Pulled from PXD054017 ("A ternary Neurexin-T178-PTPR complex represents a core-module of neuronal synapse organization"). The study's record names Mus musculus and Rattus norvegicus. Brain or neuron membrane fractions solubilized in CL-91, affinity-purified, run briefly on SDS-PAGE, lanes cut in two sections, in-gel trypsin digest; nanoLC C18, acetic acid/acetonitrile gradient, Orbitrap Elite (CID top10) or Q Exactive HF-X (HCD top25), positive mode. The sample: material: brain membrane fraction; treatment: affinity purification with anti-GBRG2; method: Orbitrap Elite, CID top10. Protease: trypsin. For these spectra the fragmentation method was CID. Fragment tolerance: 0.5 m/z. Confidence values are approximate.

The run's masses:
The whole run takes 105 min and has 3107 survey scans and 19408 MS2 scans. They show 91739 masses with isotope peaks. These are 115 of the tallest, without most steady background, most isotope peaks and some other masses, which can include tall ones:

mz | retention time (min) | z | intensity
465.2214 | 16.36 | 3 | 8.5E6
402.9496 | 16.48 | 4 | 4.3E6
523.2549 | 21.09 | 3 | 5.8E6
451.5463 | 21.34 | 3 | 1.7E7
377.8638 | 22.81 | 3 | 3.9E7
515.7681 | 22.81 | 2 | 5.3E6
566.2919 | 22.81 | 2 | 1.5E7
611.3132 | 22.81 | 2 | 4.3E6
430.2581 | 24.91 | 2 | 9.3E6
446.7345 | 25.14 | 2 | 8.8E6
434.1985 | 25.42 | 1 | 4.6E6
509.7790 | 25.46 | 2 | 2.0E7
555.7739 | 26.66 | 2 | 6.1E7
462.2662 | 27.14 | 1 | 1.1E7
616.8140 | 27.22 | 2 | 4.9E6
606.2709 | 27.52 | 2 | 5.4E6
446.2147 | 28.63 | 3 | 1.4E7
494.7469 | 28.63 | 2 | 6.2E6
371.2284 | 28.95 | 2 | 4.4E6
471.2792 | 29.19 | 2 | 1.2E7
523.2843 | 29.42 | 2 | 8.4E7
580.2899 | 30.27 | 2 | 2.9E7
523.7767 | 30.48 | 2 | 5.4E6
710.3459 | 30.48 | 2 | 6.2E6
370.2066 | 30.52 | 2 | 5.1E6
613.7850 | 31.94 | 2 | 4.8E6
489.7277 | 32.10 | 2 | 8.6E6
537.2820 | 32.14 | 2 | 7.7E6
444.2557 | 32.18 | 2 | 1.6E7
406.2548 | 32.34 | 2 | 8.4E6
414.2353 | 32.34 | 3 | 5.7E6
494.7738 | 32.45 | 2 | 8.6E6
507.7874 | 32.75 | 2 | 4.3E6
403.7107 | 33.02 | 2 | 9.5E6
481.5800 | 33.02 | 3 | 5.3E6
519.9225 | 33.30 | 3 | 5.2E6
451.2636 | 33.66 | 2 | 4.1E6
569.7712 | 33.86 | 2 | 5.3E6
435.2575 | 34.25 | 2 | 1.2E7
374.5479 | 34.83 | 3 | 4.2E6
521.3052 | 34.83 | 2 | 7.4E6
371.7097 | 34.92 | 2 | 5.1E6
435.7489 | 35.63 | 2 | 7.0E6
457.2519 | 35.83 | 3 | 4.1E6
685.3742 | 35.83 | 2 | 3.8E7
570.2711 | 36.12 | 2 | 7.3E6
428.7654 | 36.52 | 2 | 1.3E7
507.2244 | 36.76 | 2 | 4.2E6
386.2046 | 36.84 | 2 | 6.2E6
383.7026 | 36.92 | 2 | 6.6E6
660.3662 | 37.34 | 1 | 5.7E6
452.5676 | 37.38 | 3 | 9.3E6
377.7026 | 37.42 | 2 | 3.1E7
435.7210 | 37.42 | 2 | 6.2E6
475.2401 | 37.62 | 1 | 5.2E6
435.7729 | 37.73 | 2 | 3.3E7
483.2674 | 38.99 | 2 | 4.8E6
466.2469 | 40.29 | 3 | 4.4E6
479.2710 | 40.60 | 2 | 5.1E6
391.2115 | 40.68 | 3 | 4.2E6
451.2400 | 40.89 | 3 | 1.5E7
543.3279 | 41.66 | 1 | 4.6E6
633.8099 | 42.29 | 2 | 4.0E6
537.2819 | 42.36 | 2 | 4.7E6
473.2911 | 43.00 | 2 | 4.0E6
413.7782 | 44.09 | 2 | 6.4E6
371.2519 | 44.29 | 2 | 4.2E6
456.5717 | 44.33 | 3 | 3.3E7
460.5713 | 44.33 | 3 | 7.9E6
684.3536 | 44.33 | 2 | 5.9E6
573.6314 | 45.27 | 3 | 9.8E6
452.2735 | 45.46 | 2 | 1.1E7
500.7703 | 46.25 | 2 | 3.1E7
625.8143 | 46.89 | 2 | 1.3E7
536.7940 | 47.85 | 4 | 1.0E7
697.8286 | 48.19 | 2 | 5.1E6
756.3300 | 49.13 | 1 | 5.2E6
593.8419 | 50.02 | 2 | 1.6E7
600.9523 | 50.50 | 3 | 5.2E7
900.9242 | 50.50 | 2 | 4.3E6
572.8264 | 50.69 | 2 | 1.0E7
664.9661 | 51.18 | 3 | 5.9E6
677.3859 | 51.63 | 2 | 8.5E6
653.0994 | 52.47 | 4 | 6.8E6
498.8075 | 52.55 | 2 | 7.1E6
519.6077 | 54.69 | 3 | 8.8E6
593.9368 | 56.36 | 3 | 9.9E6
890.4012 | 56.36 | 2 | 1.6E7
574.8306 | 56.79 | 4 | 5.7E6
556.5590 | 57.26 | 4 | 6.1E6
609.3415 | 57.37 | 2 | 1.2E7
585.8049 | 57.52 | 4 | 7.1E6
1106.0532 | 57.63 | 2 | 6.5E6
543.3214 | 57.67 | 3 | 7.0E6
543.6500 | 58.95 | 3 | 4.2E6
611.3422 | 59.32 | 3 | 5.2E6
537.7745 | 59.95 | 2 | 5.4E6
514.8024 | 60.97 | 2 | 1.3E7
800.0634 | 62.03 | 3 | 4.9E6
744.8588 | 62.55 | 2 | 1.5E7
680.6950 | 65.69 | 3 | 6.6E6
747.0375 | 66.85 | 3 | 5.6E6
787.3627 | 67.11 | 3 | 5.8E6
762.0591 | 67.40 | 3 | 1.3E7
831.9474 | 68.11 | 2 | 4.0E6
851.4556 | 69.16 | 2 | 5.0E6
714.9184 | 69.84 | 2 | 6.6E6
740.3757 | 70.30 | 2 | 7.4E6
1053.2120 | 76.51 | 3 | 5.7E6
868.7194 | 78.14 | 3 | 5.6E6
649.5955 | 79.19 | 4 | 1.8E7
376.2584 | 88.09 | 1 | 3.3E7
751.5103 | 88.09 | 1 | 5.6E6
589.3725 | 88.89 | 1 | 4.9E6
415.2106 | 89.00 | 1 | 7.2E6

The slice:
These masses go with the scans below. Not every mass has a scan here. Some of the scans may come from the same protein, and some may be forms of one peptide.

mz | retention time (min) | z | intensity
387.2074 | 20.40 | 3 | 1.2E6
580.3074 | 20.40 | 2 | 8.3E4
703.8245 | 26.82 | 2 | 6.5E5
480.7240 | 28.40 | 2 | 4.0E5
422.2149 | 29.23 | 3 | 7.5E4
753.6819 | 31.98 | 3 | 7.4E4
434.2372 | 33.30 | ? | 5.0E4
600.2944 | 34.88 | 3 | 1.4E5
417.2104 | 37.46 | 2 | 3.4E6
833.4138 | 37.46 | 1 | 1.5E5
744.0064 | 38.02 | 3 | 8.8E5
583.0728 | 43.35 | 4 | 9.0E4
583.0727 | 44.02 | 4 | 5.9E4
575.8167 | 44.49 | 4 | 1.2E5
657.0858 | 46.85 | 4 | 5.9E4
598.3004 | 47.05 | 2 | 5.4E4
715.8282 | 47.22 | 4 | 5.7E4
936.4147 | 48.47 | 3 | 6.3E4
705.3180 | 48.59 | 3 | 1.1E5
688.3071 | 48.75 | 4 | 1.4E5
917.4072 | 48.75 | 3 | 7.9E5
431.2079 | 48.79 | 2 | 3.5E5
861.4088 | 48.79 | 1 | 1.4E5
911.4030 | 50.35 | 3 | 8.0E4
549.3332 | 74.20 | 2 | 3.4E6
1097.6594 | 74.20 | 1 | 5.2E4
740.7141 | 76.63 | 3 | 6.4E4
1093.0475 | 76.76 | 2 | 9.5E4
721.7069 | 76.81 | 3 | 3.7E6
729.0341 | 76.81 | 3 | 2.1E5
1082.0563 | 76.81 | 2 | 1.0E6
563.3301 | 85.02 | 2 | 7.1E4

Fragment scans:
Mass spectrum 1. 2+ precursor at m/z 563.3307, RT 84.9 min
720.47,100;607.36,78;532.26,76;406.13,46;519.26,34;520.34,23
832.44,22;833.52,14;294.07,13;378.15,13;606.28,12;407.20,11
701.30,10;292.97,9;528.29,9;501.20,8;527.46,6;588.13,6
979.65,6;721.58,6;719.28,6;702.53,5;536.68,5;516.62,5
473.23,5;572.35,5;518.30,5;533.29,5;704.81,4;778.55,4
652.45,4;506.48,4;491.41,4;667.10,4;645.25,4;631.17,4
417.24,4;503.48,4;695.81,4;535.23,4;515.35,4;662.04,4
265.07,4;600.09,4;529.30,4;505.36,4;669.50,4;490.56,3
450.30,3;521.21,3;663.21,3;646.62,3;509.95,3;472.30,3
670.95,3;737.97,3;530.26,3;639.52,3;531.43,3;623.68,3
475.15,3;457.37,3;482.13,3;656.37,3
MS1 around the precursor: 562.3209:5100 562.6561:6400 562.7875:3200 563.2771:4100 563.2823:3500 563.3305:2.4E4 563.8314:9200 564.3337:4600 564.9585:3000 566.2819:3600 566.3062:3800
What it could be: {"[Formyl]-TYIISILFK": "strong, 85%"}
Peak annotations: 265.07 a2 | 292.97 b2 | 294.07 y2 | 378.15 a3 | 406.13 b3 | 407.20 y3 | 501.20 b4-H2O | 519.26 b4 | 520.34 y4 | 521.21 y4 iso1 | 606.28 b5 | 607.36 y5 | 701.30 b6-H2O | 719.28 b6 | 720.47 y6 | 721.58 y6 iso1 | 832.44 b7 | 833.52 y7

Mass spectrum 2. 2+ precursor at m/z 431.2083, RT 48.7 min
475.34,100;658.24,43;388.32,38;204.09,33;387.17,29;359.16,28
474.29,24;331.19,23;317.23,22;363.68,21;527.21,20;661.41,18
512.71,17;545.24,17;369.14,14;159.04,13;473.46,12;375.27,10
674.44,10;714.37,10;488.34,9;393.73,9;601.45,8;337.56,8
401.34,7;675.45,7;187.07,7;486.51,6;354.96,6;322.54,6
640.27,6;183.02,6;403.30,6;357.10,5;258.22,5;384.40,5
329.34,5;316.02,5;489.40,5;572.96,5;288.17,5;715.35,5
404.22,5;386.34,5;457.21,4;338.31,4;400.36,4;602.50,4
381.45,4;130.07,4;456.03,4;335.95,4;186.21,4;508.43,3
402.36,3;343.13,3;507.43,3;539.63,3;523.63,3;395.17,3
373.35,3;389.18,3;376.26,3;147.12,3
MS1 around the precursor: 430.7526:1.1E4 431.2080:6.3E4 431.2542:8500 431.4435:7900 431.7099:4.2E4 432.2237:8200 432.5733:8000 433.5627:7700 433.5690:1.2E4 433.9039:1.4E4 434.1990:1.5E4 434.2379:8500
What it could be: {"[Formyl]-GDWSALGK": "strong, 90%"}
Peak annotations: 147.12 y1 | 159.04 imm(W) | 183.02 b2-H2O | 186.21 y2-H2O | 204.09 y2 | 317.23 y3 | 331.19 y6++ | 359.16 a3 | 369.14 b3-H2O | 387.17 b3 | 388.32 y4 | 389.18 y4 iso1 | 474.29 b4 | 475.34 y5 | 527.21 b5-H2O | 545.24 b5 | 640.27 b6-H2O | 658.24 b6 | 661.41 y6 | 715.35 b7

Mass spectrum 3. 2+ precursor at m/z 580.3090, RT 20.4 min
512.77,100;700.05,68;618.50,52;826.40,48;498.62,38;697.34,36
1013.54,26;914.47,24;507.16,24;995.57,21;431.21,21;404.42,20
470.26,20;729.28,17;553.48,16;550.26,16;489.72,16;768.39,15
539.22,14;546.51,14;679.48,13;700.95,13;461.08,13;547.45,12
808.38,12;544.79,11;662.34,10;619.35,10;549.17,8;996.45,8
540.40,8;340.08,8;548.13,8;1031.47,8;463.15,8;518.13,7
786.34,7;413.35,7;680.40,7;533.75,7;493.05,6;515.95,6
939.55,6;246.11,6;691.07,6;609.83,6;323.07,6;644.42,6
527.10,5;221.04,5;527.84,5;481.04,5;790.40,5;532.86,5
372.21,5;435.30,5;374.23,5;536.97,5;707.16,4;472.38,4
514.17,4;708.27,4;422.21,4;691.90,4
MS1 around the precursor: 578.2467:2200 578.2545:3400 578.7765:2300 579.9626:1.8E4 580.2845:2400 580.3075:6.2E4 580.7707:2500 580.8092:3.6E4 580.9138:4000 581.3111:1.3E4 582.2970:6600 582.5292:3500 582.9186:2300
What it could be: {"YGIEEHGKVK": "very strong, 99%"}
Peak annotations: 221.04 b2 | 246.11 y2 | 374.23 y3 | 413.35 y4-H2O | 431.21 y4 | 435.30 a4 | 463.15 b4 | 470.26 y8++ | 489.72 y9-H2O++ | 498.62 y9++ | 550.26 y5-H2O | 697.34 y6 | 729.28 b6 | 768.39 b7-H2O | 786.34 b7 | 808.38 y7-H2O | 826.40 y7 | 914.47 b8 | 939.55 y8 | 1013.54 b9

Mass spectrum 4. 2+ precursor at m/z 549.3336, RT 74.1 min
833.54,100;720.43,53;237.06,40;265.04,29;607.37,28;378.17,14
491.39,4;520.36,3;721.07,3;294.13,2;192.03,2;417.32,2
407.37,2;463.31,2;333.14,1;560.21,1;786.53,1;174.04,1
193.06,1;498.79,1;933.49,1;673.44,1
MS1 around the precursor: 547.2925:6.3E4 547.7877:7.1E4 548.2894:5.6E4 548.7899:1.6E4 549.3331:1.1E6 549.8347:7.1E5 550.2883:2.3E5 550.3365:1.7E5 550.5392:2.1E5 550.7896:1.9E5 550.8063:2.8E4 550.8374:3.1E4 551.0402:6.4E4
Compared with scan 1, the neutral mass is about 27.99 Da lighter. Shared peaks include that scan's y2, y4, y5, y6 and y7. Moved by the same mass: that scan's b2 to 265.04, b3 to 378.17, b4 to 491.39.
What it could be: {"TYIISILFK": "very strong, 99%"}
Peak annotations: 237.06 a2 | 265.04 b2 | 294.13 y2 | 378.17 b3 | 491.39 b4 | 520.36 y4 | 607.37 y5 | 720.43 y6 | 833.54 y7 | 933.49 b8-H2O

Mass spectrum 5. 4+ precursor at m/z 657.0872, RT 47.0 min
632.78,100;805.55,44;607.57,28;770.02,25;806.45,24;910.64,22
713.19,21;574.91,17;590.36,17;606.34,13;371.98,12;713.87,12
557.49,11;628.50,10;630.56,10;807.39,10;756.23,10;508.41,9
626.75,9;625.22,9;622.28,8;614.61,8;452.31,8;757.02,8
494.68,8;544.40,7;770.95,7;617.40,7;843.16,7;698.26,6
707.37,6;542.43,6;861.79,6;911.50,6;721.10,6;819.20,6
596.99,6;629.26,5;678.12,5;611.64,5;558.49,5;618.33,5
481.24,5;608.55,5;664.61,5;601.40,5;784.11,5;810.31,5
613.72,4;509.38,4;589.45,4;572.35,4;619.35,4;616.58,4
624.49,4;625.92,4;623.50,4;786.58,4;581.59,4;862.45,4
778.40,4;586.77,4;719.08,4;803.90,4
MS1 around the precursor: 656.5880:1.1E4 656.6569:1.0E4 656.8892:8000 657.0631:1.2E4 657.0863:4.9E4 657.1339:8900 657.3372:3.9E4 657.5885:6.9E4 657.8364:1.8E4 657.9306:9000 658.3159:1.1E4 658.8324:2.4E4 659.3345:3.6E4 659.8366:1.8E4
What it could be: {"VAAGHELQPLAIVDQRPSSRASS[Phospho]R": "very weak, 25%", "VAAGHELQPLAIVDQRPSSRAS[Phospho]SR": "very weak, 25%", "VAAGHELQPLAIVDQRPSS[Phospho]RASSR": "very weak, 25%", "VAAGHELQPLAIVDQRPS[Phospho]SRASSR": "very weak, 20%"}
Localization is not certain.
Peak annotations for the leading candidate: 557.49 y10-H3PO4++ | 606.34 y10++ | 607.57 y16+++ | 628.50 b18+++ | 632.78 precursor-H3PO4++++ | 713.19 y12++ | 770.02 y13++ | 805.55 y14++ | 910.64 y16++

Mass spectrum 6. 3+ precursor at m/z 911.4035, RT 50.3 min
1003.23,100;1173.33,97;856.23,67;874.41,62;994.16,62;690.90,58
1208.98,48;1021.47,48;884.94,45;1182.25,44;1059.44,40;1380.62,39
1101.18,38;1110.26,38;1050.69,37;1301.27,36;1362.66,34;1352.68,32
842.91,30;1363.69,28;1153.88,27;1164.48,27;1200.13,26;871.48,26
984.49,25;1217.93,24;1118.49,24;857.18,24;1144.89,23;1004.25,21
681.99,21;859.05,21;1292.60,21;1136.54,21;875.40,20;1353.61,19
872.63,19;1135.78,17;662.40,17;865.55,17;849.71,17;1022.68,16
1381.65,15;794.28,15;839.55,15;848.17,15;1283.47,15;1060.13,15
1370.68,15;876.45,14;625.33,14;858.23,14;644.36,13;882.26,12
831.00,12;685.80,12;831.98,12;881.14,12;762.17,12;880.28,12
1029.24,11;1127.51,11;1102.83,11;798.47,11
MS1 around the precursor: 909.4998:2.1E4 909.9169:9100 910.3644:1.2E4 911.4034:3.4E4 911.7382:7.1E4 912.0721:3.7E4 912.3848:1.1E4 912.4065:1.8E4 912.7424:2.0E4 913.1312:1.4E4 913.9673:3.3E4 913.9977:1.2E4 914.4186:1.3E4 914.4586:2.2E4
What it could be: none found

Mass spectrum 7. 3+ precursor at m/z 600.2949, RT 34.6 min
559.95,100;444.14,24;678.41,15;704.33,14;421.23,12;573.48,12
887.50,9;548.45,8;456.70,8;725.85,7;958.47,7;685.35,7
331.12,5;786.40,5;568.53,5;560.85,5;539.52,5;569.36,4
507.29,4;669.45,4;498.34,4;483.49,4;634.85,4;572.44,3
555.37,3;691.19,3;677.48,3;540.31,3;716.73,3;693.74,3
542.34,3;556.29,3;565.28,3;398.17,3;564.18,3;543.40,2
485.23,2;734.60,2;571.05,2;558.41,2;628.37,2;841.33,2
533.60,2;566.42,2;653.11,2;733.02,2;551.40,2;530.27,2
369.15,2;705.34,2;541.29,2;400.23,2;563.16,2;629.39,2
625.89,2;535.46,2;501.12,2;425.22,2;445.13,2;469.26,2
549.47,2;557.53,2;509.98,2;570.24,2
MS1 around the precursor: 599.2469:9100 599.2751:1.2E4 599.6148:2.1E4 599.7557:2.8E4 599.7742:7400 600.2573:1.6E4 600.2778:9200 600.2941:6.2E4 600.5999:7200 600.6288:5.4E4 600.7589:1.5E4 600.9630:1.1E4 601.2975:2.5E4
What it could be: {"[Formyl]-GRSDPYHATTGPLSPSK": "weak, 60%", "GRS[Formyl]DPYHATTGPLSPSK": "very weak, 25%"}
Localization is not certain.
Peak annotations for the leading candidate: 331.12 y3 | 421.23 b7++ | 444.14 b4 | 445.13 b4 iso1 | 456.70 b8++ | 507.29 b9++ | 548.45 y11++ | 628.37 y6 | 634.85 b12++ | 678.41 y13++ | 685.35 y7 | 704.33 b6 | 705.34 b6 iso1 | 786.40 y8 | 841.33 b7 | 887.50 y9 | 958.47 y10

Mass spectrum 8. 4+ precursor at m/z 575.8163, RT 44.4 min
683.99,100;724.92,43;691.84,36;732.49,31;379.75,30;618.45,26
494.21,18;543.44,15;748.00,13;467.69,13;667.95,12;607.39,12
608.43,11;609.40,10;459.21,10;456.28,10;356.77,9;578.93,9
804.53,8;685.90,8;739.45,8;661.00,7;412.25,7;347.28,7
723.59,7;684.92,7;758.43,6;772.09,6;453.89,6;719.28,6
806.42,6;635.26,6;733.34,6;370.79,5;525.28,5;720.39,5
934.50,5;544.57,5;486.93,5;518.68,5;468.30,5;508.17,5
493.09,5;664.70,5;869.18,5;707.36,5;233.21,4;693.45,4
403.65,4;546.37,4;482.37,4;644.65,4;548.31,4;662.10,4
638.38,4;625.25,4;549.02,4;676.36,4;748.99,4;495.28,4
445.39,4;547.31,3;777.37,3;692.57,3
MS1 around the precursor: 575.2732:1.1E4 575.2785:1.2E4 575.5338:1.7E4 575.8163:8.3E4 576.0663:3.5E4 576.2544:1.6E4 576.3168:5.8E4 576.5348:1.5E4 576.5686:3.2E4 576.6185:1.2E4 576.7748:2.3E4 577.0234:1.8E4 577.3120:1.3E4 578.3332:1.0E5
What it could be: {"KVAAGHELQPLAIVDQRPS[Formyl]SR": "weak, 45%", "KVAAGHELQPLAIVDQRPSS[Formyl]R": "weak, 45%"}
Localization is not certain.
Peak annotations for the leading candidate: 379.75 y6++ | 456.28 y4-H2O or y12+++ | 467.69 b9++ | 543.44 y9++ | 578.93 y10++ | 676.36 b7-NH3 | 683.99 y12++ | 691.84 y19+++ | 693.45 b7 | 724.92 y20+++ | 748.00 y13++ | 758.43 y6 | 772.09 b15++ | 804.53 y14++ | 806.42 b8 | 934.50 b9

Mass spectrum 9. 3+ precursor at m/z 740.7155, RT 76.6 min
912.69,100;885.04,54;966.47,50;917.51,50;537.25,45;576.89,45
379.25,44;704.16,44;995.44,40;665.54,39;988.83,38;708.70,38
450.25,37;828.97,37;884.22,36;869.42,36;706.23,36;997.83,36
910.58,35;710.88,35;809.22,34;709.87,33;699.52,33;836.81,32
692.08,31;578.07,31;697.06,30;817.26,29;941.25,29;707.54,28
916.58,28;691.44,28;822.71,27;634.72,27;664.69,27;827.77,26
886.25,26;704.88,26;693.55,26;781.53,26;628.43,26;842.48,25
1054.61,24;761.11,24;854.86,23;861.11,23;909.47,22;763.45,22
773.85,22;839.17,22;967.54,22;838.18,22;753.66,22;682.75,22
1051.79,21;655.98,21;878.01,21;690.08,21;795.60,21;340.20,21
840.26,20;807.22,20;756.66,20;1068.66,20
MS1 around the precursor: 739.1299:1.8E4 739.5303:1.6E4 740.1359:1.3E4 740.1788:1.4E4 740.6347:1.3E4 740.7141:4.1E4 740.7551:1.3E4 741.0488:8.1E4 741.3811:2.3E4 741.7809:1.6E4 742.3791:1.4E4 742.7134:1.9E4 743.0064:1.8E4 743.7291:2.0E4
What it could be: no confident match

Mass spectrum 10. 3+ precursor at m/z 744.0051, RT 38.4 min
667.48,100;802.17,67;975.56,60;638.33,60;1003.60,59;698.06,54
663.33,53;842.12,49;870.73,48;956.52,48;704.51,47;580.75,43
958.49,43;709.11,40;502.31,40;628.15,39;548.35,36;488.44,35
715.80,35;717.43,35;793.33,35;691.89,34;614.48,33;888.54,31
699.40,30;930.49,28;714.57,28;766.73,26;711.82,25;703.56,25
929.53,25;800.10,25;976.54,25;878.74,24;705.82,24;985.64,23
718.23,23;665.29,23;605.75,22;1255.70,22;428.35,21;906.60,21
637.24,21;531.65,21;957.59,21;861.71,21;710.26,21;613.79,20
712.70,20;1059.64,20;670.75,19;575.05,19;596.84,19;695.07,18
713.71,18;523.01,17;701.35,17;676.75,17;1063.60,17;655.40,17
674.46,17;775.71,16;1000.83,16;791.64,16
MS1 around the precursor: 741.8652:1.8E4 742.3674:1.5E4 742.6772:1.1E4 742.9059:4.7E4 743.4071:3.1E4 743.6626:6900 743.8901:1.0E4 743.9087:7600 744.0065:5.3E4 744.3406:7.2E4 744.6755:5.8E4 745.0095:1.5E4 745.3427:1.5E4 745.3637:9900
What it could be: {"[Formyl]-SDPYHATTGPLSPSKDC[Carbamidomethyl]GSPK": "moderate, 65%", "S[Formyl]DPYHATTGPLSPSKDC[Carbamidomethyl]GSPK": "very weak, 20%"}
Localization is not certain.
Peak annotations for the leading candidate: 488.44 y9++ | 548.35 y5 | 580.75 y17+++ | 637.24 y12++ | 663.33 y6 | 665.29 y13++ | 667.48 y19+++ | 676.75 b13++ | 699.40 b6 | 715.80 y14++ | 766.73 y15++ | 802.17 y16++ | 842.12 b16++ | 870.73 y17++ | 930.49 a9 | 958.49 b9 | 975.56 y9 | 976.54 y9 iso1 | 1000.83 y19++ | 1255.70 b12 or y12-NH3

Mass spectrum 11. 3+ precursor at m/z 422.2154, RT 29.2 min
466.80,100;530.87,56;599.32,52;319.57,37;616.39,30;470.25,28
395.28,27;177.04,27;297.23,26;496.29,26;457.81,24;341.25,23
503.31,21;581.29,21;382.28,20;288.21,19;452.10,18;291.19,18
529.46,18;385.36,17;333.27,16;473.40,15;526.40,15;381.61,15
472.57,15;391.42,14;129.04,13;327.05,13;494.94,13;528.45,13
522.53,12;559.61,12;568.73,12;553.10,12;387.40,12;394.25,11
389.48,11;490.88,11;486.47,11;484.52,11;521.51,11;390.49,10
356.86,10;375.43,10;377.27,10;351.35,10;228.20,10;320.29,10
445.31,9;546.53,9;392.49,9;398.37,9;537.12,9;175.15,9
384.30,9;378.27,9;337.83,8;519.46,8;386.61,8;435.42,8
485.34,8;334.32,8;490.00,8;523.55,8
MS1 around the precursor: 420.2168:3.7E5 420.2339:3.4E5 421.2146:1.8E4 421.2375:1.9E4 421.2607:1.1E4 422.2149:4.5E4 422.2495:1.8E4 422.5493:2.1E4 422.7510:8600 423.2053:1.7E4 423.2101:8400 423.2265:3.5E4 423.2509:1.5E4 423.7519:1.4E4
What it could be: {"[Carbamidomethyl]-FKYGIEEHGK": "moderate, 65%", "FK[Carbamidomethyl]YGIEEHGK": "very weak, 10%"}
Localization is not certain.
Peak annotations for the leading candidate: 333.27 b2 | 341.25 y3 | 356.86 y6++ | 385.36 y7++ | 398.37 b6++ | 466.80 y8++ | 470.25 y4 | 496.29 b3 | 530.87 y9++ | 599.32 y5

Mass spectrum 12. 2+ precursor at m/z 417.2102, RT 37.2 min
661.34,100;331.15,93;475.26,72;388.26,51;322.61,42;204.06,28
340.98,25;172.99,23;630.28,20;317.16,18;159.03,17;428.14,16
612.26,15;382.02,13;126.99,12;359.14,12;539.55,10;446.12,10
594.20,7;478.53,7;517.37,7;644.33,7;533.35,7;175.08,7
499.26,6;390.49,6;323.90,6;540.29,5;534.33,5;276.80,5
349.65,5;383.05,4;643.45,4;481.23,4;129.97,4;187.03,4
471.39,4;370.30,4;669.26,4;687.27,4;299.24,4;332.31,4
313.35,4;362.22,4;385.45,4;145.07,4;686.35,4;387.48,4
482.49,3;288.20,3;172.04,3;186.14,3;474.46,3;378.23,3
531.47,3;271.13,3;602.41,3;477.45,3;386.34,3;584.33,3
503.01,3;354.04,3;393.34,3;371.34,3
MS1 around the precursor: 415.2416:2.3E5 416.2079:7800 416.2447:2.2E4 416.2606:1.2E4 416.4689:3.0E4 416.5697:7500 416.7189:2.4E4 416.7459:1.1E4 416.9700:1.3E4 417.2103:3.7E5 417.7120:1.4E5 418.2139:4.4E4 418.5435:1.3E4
Relative to scan 2, the neutral mass is about 28.00 Da lighter. The peaks in common include scan 2's y2, y3, y4, y5 and y6. Moved by the same mass: scan 2's b3 to 359.14, b4 to 446.12, b6 to 630.28, b7 to 687.27.
What it could be: {"GDWSALGK": "very strong, 99%"}
Peak annotations: 145.07 a2 | 159.03 imm(W) | 172.99 b2 | 186.14 y2-H2O | 187.03 y2-NH3 | 204.06 y2 | 317.16 y3 | 331.15 a3 | 340.98 b3-H2O | 359.14 b3 | 388.26 y4 | 428.14 b4-H2O | 446.12 b4 | 475.26 y5 | 499.26 b5-H2O | 612.26 b6-H2O | 630.28 b6 | 644.33 y6-NH3 | 661.34 y6 | 669.26 b7-H2O | 687.27 b7

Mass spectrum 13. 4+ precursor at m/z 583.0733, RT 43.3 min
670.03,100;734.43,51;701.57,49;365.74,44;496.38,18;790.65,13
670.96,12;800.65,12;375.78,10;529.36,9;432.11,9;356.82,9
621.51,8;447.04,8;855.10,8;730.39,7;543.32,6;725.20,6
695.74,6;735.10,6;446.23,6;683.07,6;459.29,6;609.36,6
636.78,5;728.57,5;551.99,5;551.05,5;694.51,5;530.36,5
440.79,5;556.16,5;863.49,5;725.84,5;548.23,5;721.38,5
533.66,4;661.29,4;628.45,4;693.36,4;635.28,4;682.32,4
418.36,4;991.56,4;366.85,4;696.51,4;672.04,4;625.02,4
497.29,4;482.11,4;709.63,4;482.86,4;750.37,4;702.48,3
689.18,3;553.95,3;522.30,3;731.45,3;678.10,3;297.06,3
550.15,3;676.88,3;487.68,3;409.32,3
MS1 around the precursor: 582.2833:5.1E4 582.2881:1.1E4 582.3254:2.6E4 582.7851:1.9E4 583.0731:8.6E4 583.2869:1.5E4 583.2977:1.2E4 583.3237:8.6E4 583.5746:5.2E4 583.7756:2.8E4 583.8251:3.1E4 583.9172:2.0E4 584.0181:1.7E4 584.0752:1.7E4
What it could be: {"KVAAGH[Carbamidomethyl]ELQPLAIVDQRPSSR": "very weak, 35%", "K[Carbamidomethyl]VAAGHELQPLAIVDQRPSSR": "very weak, 15%", "[Carbamidomethyl]-KVAAGHELQPLAIVDQRPSSR": "very weak, 10%", "KVAAGHE[Carbamidomethyl]LQPLAIVDQRPSSR": "very weak, 5%"}
Localization is not certain.
Peak annotations for the leading candidate: 365.74 y6++ | 375.78 b7++ | 432.11 b8++ | 446.23 y4 | 447.04 y12+++ | 496.38 b9++ | 529.36 y9++ | 621.51 y11++ or b6 | 670.03 y12++ | 701.57 y19+++ | 730.39 y6 | 731.45 y6 iso1 | 750.37 b7 | 790.65 y14++ | 800.65 b15++ | 863.49 b8 | 991.56 b9

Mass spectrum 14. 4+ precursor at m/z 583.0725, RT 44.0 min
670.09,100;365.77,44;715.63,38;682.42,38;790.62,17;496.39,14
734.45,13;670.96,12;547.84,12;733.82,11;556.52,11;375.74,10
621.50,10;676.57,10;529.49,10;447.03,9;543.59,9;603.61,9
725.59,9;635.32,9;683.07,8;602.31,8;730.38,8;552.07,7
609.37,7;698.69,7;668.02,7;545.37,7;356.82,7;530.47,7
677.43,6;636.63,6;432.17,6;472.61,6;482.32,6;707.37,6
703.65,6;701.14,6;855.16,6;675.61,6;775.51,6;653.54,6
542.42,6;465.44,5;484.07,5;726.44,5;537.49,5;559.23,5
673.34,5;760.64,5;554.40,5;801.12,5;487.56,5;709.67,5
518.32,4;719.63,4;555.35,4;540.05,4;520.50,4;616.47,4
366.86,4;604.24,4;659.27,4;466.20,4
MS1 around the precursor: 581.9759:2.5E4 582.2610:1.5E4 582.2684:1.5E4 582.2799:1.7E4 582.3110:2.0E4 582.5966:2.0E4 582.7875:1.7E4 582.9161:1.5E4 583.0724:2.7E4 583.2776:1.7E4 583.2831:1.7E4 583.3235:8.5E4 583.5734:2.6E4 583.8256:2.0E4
What it could be: {"KVAAGH[Carbamidomethyl]ELQPLAIVDQRPSSR": "very weak, 30%", "K[Carbamidomethyl]VAAGHELQPLAIVDQRPSSR": "very weak, 25%", "[Carbamidomethyl]-KVAAGHELQPLAIVDQRPSSR": "very weak, 5%", "KVAAGHE[Carbamidomethyl]LQPLAIVDQRPSSR": "very weak, 5%"}
Localization is not certain.
Peak annotations for the leading candidate: 365.77 y6++ | 375.74 b7++ | 447.03 y12+++ | 496.39 b9++ | 529.49 y9++ | 602.31 y5 | 621.50 y11++ or b6 | 635.32 y16+++ | 670.09 y12++ | 730.38 y6 | 733.82 y13++ or b14-H2O++ | 790.62 y14++

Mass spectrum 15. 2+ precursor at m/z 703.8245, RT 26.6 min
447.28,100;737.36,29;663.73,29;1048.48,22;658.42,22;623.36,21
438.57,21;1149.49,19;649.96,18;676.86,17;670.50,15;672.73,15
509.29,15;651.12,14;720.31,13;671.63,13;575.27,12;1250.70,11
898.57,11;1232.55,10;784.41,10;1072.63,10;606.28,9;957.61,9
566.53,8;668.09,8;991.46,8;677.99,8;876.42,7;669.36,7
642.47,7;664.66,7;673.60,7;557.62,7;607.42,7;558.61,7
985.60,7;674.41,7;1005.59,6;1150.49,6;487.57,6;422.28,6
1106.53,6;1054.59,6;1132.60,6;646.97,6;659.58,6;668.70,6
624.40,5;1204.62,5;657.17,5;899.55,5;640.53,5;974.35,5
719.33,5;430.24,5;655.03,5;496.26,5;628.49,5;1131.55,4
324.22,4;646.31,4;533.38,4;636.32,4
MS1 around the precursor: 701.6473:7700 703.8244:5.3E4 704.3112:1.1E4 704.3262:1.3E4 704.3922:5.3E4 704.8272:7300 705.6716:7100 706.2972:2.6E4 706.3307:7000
What it could be: {"[Formyl]-LVTGDRNNSSC[Carbamidomethyl]R": "moderate, 80%"}
Peak annotations: 324.22 b3-H2O | 422.28 y3 | 447.28 y7++ | 496.26 b5-H2O | 509.29 y4 | 533.38 y9++ | 606.28 y5-NH3 | 623.36 y5 | 624.40 y5 iso1 | 642.47 a6 | 670.50 b6 | 719.33 y6-H2O | 720.31 y6-NH3 | 737.36 y6 | 784.41 b7 | 876.42 y7-NH3 | 898.57 b8 | 899.55 b8 iso1 | 957.61 a9 | 985.60 b9 | 991.46 y8-NH3 | 1048.48 y9-NH3 | 1054.59 b10-H2O | 1072.63 b10 | 1149.49 y10-NH3 | 1150.49 y10-NH3 iso1 | 1204.62 a11 | 1232.55 b11

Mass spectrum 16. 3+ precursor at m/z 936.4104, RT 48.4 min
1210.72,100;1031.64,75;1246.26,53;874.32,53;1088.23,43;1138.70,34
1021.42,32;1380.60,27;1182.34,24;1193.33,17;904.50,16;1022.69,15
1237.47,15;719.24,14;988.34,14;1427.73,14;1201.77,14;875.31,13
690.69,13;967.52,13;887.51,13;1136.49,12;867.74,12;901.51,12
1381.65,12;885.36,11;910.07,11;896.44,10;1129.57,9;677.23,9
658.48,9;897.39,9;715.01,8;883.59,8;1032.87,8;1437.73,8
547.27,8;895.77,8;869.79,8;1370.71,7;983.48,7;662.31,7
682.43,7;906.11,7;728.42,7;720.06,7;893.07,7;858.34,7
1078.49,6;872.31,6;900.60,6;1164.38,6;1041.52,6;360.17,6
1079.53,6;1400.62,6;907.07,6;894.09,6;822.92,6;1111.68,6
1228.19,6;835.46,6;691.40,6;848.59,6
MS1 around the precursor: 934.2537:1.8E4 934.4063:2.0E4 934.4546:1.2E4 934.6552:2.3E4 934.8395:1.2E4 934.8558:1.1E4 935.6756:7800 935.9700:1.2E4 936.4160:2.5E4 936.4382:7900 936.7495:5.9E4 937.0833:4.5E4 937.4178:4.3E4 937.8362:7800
What it could be: {"MGQAGSTISNSH[Carbamidomethyl]AQPFDFPDDSQNAK": "moderate, 70%"}
Peak annotations: 360.17 a4 | 547.27 y5 | 662.31 y6 | 728.42 b8-H2O | 874.32 y8 | 875.31 y8 iso1 | 885.36 b17-NH3++ or b17-H2O++ | 887.51 y15++ | 967.52 b18++ | 988.34 y17++ | 1021.42 y9 | 1031.64 y18++ | 1088.23 y19++ | 1129.57 y20-H2O++ | 1136.49 y10 | 1138.70 y20++ | 1182.34 y21++ | 1201.77 y22-H2O++ | 1210.72 y22++ | 1246.26 y23++ | 1380.60 y12 | 1381.65 y12 iso1 | 1427.73 b14

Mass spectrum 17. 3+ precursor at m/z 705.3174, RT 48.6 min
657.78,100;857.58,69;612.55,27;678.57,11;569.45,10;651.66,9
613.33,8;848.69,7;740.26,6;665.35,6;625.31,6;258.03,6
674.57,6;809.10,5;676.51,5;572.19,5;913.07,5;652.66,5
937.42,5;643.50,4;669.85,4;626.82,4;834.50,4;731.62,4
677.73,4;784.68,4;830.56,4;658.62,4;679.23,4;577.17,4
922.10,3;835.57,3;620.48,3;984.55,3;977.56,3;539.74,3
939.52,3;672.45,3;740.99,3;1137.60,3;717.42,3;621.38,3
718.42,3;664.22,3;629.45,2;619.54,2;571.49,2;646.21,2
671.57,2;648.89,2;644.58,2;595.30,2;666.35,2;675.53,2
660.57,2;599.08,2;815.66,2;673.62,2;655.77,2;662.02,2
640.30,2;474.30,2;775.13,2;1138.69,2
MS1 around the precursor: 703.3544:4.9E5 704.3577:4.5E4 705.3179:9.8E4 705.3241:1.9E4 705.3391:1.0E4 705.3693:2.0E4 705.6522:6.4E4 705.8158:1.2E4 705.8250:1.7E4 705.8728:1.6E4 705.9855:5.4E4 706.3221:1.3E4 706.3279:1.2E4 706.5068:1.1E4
What it could be: {"[Formyl]-DPC[Carbamidomethyl]PHQVDC[Carbamidomethyl]FLSRPTEK": "strong, 85%"}
Peak annotations: 474.30 y4 | 569.45 y9++ or b9++ | 612.55 y5-H2O | 626.82 y10++ | 651.66 y16-H2O+++ | 657.78 y16+++ | 676.51 y11++ | 717.42 y6 | 830.56 y7 | 857.58 y14++ | 937.42 y15++ | 984.55 b16++

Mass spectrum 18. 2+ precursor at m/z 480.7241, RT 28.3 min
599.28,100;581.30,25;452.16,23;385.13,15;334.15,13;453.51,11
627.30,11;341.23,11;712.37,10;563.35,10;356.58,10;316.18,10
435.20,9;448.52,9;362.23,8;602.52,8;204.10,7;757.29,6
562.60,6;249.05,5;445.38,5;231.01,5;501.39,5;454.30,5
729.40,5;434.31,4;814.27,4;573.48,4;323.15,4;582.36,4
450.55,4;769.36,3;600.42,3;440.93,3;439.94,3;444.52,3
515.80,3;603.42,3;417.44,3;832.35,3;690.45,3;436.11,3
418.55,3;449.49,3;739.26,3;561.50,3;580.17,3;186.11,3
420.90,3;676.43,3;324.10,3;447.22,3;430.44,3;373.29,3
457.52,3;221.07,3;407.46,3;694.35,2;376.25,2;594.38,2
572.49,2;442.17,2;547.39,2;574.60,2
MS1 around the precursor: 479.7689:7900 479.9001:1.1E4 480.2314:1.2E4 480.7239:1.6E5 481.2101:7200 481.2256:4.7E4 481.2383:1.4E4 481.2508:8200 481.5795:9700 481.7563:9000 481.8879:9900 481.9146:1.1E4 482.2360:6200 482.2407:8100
What it could be: {"[Formyl]-YGIEEHGK": "strong, 90%"}
Peak annotations: 186.11 y2-H2O | 204.10 y2 | 221.07 a2 | 231.01 b2-H2O | 249.05 b2 | 323.15 y3-H2O | 334.15 a3 | 341.23 y3 | 356.58 y6++ | 362.23 b3 | 385.13 y7++ | 452.16 y4-H2O | 581.30 y5-H2O | 599.28 y5 | 600.42 y5 iso1 | 694.35 y6-H2O | 712.37 y6 | 739.26 b6-H2O | 757.29 b6 | 769.36 y7 | 814.27 b7

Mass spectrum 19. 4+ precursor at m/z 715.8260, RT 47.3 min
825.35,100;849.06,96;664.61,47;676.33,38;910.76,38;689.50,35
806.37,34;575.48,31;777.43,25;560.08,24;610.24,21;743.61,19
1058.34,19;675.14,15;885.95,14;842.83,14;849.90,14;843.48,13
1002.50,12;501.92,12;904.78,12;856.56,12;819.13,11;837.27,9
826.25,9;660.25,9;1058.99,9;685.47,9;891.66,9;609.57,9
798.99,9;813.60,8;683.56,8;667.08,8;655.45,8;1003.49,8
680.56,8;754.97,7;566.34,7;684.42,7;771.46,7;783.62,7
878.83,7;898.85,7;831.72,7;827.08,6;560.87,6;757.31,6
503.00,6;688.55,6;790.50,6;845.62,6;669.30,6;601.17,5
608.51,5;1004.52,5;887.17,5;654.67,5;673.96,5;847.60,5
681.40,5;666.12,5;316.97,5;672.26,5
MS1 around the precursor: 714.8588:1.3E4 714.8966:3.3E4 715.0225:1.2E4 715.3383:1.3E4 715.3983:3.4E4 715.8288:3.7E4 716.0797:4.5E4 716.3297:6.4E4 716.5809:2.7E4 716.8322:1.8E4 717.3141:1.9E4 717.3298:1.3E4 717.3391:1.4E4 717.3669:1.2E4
What it could be: {"MGQAGSTISNS[Dehydrated]HAQPFDFPDDSQNAKK": "very weak, 25%", "MGQAGSTIS[Dehydrated]NSHAQPFDFPDDSQNAKK": "very weak, 25%", "MGQAGST[Dehydrated]ISNSHAQPFDFPDDSQNAKK": "very weak, 20%", "MGQAGS[Dehydrated]TISNSHAQPFDFPDDSQNAKK": "very weak, 10%"}
Localization is not certain.
Peak annotations for the leading candidate: 501.92 y9++ | 575.48 y10++ | 675.14 y6 | 743.61 y20+++ | 754.97 y13++ | 790.50 y7 | 798.99 b16++ | 806.37 y22+++ | 819.13 y14++ | 825.35 y23+++ | 849.06 y24+++ | 856.56 b17++ | 891.66 y25+++ | 910.76 y26+++ | 1002.50 y9 | 1003.49 y9 iso1 | 1058.34 y19++

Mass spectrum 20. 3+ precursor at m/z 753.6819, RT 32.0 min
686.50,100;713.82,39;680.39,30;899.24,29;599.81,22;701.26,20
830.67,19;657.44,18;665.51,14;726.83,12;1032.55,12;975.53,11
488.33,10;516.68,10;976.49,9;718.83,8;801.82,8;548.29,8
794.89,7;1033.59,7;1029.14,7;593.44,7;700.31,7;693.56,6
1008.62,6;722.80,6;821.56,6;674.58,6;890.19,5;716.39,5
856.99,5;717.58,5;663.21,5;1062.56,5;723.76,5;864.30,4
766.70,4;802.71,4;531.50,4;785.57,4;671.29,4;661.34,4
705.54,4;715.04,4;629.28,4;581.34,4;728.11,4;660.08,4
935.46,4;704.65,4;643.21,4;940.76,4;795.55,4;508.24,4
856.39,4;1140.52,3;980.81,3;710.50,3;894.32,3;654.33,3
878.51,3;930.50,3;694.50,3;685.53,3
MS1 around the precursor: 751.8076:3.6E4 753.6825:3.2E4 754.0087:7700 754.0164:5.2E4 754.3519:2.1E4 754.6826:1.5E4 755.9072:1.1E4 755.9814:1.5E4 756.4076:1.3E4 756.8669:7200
What it could be: {"SDPYHATTGPLSPSK[Carbamidomethyl]DC[Carbamidomethyl]GSPK": "very weak, 30%", "SDPYH[Carbamidomethyl]ATTGPLSPSKDC[Carbamidomethyl]GSPK": "very weak, 25%", "SDPYHATTGPLSPSKD[Carbamidomethyl]C[Carbamidomethyl]GSPK": "very weak, 5%"}
Localization is not certain.
Peak annotations for the leading candidate: 516.68 y9++ | 548.29 y5 | 599.81 y17+++ | 665.51 y12++ | 671.29 b6 | 686.50 y19+++ | 830.67 y16++ | 899.24 y17++ | 930.50 b9 | 935.46 y8 | 1029.14 y19++ | 1032.55 y9 | 1033.59 y9 iso1 | 1140.52 b11

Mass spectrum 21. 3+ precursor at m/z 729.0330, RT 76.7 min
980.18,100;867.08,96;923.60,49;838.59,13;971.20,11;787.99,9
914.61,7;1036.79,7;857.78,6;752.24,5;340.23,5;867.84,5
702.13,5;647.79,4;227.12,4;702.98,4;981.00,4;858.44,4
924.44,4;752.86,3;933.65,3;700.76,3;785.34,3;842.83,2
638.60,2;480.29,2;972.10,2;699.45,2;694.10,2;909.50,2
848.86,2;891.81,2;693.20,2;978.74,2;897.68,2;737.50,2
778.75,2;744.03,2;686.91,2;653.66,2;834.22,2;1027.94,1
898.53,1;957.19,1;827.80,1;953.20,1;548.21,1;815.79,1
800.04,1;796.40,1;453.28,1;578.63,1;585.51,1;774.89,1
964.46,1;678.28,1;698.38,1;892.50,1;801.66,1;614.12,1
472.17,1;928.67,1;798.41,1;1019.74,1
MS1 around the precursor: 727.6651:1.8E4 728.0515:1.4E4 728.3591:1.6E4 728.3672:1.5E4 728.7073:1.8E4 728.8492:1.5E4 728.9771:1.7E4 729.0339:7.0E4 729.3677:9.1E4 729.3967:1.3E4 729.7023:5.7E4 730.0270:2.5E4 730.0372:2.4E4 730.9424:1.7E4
What it could be: {"ILLLGTAVESAWGDEQSAFR and a sodium ion in place of a proton (+21.982 Da), position not fixed by the fragments": "strong, 90%"}
Peak annotations: 227.12 b2 | 340.23 b3 | 480.29 y4 | 752.24 y13++ | 787.99 y14++ | 838.59 y15++ | 867.08 y16++ | 909.50 y8 | 923.60 y17++ | 971.20 y18-H2O++ | 980.18 y18++ | 1036.79 y19++

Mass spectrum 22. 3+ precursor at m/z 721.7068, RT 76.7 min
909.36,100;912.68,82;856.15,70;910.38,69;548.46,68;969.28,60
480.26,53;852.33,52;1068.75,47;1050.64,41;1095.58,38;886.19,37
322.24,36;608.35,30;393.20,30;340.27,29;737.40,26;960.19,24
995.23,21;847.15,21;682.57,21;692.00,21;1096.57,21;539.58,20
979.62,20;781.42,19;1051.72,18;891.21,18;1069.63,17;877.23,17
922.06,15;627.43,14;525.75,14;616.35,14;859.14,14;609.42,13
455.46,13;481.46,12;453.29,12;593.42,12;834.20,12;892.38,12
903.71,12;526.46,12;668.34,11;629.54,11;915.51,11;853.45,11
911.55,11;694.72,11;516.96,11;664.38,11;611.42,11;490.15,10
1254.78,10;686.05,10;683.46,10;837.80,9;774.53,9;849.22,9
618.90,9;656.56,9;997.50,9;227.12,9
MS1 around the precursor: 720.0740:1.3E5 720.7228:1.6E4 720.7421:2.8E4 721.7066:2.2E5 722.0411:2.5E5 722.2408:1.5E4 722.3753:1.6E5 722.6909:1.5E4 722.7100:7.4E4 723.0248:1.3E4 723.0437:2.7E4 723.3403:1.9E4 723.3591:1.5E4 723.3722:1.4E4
Against scan 21, the neutral mass is about 21.98 Da lighter. Shared peaks include scan 21's b2, b3, y4 and y8. Shifted by that mass, divided by the ion's charge: scan 21's y16++ to 856.15, y17++ to 912.68, y18++ to 969.28.
What it could be: {"ILLLGTAVESAWGDEQSAFR": "very strong, 99%"}
Peak annotations: 227.12 b2 | 322.24 y2 | 340.27 b3 | 393.20 y3 | 453.29 b4 | 455.46 y8++ | 480.26 y4 | 548.46 y9++ | 593.42 b6-H2O | 608.35 y5 | 609.42 y5 iso1 | 611.42 b6 | 627.43 y11++ | 656.56 b13++ | 692.00 y12++ | 737.40 y6 | 781.42 b8 | 852.33 y7 | 853.45 y7 iso1 | 856.15 y16++ | 886.19 b17++ | 909.36 y8 | 910.38 y8 iso1 | 912.68 y17++ | 969.28 y18++ | 979.62 b10-H2O | 995.23 b19++ | 997.50 b10 | 1050.64 b11-H2O | 1051.72 b11-H2O iso1 | 1068.75 b11 | 1069.63 b11 iso1 | 1095.58 y9 | 1096.57 y9 iso1 | 1254.78 b12

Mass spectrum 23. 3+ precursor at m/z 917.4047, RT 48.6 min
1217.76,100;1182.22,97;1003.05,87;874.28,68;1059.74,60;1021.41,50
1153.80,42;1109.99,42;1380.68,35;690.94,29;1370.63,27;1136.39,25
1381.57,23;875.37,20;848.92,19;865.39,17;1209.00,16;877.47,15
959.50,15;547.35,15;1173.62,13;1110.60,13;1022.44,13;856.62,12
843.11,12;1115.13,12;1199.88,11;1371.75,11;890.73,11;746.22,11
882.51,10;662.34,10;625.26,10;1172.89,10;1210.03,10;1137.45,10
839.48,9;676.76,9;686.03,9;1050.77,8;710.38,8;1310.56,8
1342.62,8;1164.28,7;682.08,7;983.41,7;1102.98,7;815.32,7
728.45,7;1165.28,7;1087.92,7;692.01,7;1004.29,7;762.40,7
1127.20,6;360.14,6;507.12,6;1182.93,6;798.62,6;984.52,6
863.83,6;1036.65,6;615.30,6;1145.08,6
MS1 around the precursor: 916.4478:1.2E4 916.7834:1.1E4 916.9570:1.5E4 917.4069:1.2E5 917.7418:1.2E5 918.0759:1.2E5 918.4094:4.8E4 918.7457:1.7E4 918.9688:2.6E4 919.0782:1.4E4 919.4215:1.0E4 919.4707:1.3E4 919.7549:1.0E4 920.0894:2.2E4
What it could be: {"MGQAGSTISNSHAQPFDFPDDSQNAK": "very strong, 99%"}
Peak annotations: 360.14 a4 | 547.35 y5 | 615.30 b7-H2O | 662.34 y6 | 676.76 b14-H2O++ | 686.03 b14++ | 690.94 y12++ | 728.45 b8-H2O | 746.22 b8 | 815.32 b9-H2O | 865.39 b17++ | 874.28 y8 | 875.37 y8 iso1 | 959.50 y17++ | 1003.05 y18++ | 1021.41 y9 | 1022.44 y9 iso1 | 1059.74 y19++ | 1109.99 y20++ | 1136.39 y10 | 1137.45 y10 iso1 | 1153.80 y21++ | 1182.22 y22++ | 1217.76 y23++ | 1370.63 b14 | 1371.75 b14 iso1 | 1380.68 y12 | 1381.57 y12 iso1

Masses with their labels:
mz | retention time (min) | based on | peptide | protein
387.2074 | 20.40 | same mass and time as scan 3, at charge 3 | YGIEEHGKVK | Gja1
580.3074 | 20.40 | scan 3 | YGIEEHGKVK | Gja1
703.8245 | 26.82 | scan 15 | [Formyl]-LVTGDRNNSSC[Carbamidomethyl]R (uncertain) | Gja1, if the peptide is right
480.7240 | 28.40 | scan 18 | [Formyl]-YGIEEHGK | Gja1
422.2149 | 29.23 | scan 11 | [Carbamidomethyl]-FKYGIEEHGK (uncertain) | Gja1, if the peptide is right
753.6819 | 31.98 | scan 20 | SDPYHATTGPLSPSK[Carbamidomethyl]DC[Carbamidomethyl]GSPK (only a guess) | Gja1, if the peptide is right
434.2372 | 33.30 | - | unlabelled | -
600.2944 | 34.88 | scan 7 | [Formyl]-GRSDPYHATTGPLSPSK (site uncertain) | Gja1
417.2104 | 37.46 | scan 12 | GDWSALGK | Gja1
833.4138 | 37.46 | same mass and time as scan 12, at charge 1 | GDWSALGK | Gja1
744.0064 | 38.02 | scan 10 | [Formyl]-SDPYHATTGPLSPSKDC[Carbamidomethyl]GSPK (site uncertain) | Gja1
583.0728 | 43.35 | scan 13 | KVAAGH[Carbamidomethyl]ELQPLAIVDQRPSSR (only a guess) | Gja1, if the peptide is right
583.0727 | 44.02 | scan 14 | KVAAGH[Carbamidomethyl]ELQPLAIVDQRPSSR (only a guess) | Gja1, if the peptide is right
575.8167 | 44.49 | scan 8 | KVAAGHELQPLAIVDQRPS[Formyl]SR (site uncertain) | Gja1
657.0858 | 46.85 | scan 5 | VAAGHELQPLAIVDQRPSSRASS[Phospho]R (site uncertain) | Gja1
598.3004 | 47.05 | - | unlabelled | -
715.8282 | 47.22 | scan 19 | MGQAGSTISNS[Dehydrated]HAQPFDFPDDSQNAKK (only a guess) | Gja1, if the peptide is right
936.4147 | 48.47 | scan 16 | MGQAGSTISNSH[Carbamidomethyl]AQPFDFPDDSQNAK (uncertain) | Gja1, if the peptide is right
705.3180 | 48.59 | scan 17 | [Formyl]-DPC[Carbamidomethyl]PHQVDC[Carbamidomethyl]FLSRPTEK | Gja1
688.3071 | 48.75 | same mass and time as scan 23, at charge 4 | MGQAGSTISNSHAQPFDFPDDSQNAK | Gja1
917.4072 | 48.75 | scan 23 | MGQAGSTISNSHAQPFDFPDDSQNAK | Gja1
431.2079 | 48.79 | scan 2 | [Formyl]-GDWSALGK | Gja1
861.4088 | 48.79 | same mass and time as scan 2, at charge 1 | [Formyl]-GDWSALGK | Gja1
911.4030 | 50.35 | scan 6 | unlabelled | -
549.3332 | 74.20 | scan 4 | TYIISILFK | Gja1 (or a close relative)
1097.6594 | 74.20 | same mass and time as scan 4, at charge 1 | TYIISILFK | Gja1 (or a close relative)
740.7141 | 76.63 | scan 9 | unlabelled | -
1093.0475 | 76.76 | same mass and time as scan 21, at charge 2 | ILLLGTAVESAWGDEQSAFR, carrying a sodium ion in place of a proton (+21.982 Da) at an undetermined site | Gja1
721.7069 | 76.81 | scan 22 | ILLLGTAVESAWGDEQSAFR | Gja1
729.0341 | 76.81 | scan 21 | ILLLGTAVESAWGDEQSAFR plus a sodium ion in place of a proton (+21.982 Da), site not determined | Gja1
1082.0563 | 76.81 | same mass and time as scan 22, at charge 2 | ILLLGTAVESAWGDEQSAFR | Gja1
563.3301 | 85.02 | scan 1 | [Formyl]-TYIISILFK | Gja1 (or a close relative)

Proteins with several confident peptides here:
- Scans 1, 2, 3, 4, 5, 7, 8, 10, 12, 17, 18, 21, 22 and 23: 11 peptides of Gap junction alpha-1 protein (Gja1, P23242). These scans cover residues 2-9, 34-53, 137-146, 154-162, 190-206, 242-264 and 320-370 of its 382 residues. 1 of the peptides could also come from a close relative. Scans 11, 13, 14, 15, 16, 19 and 20 may belong here too.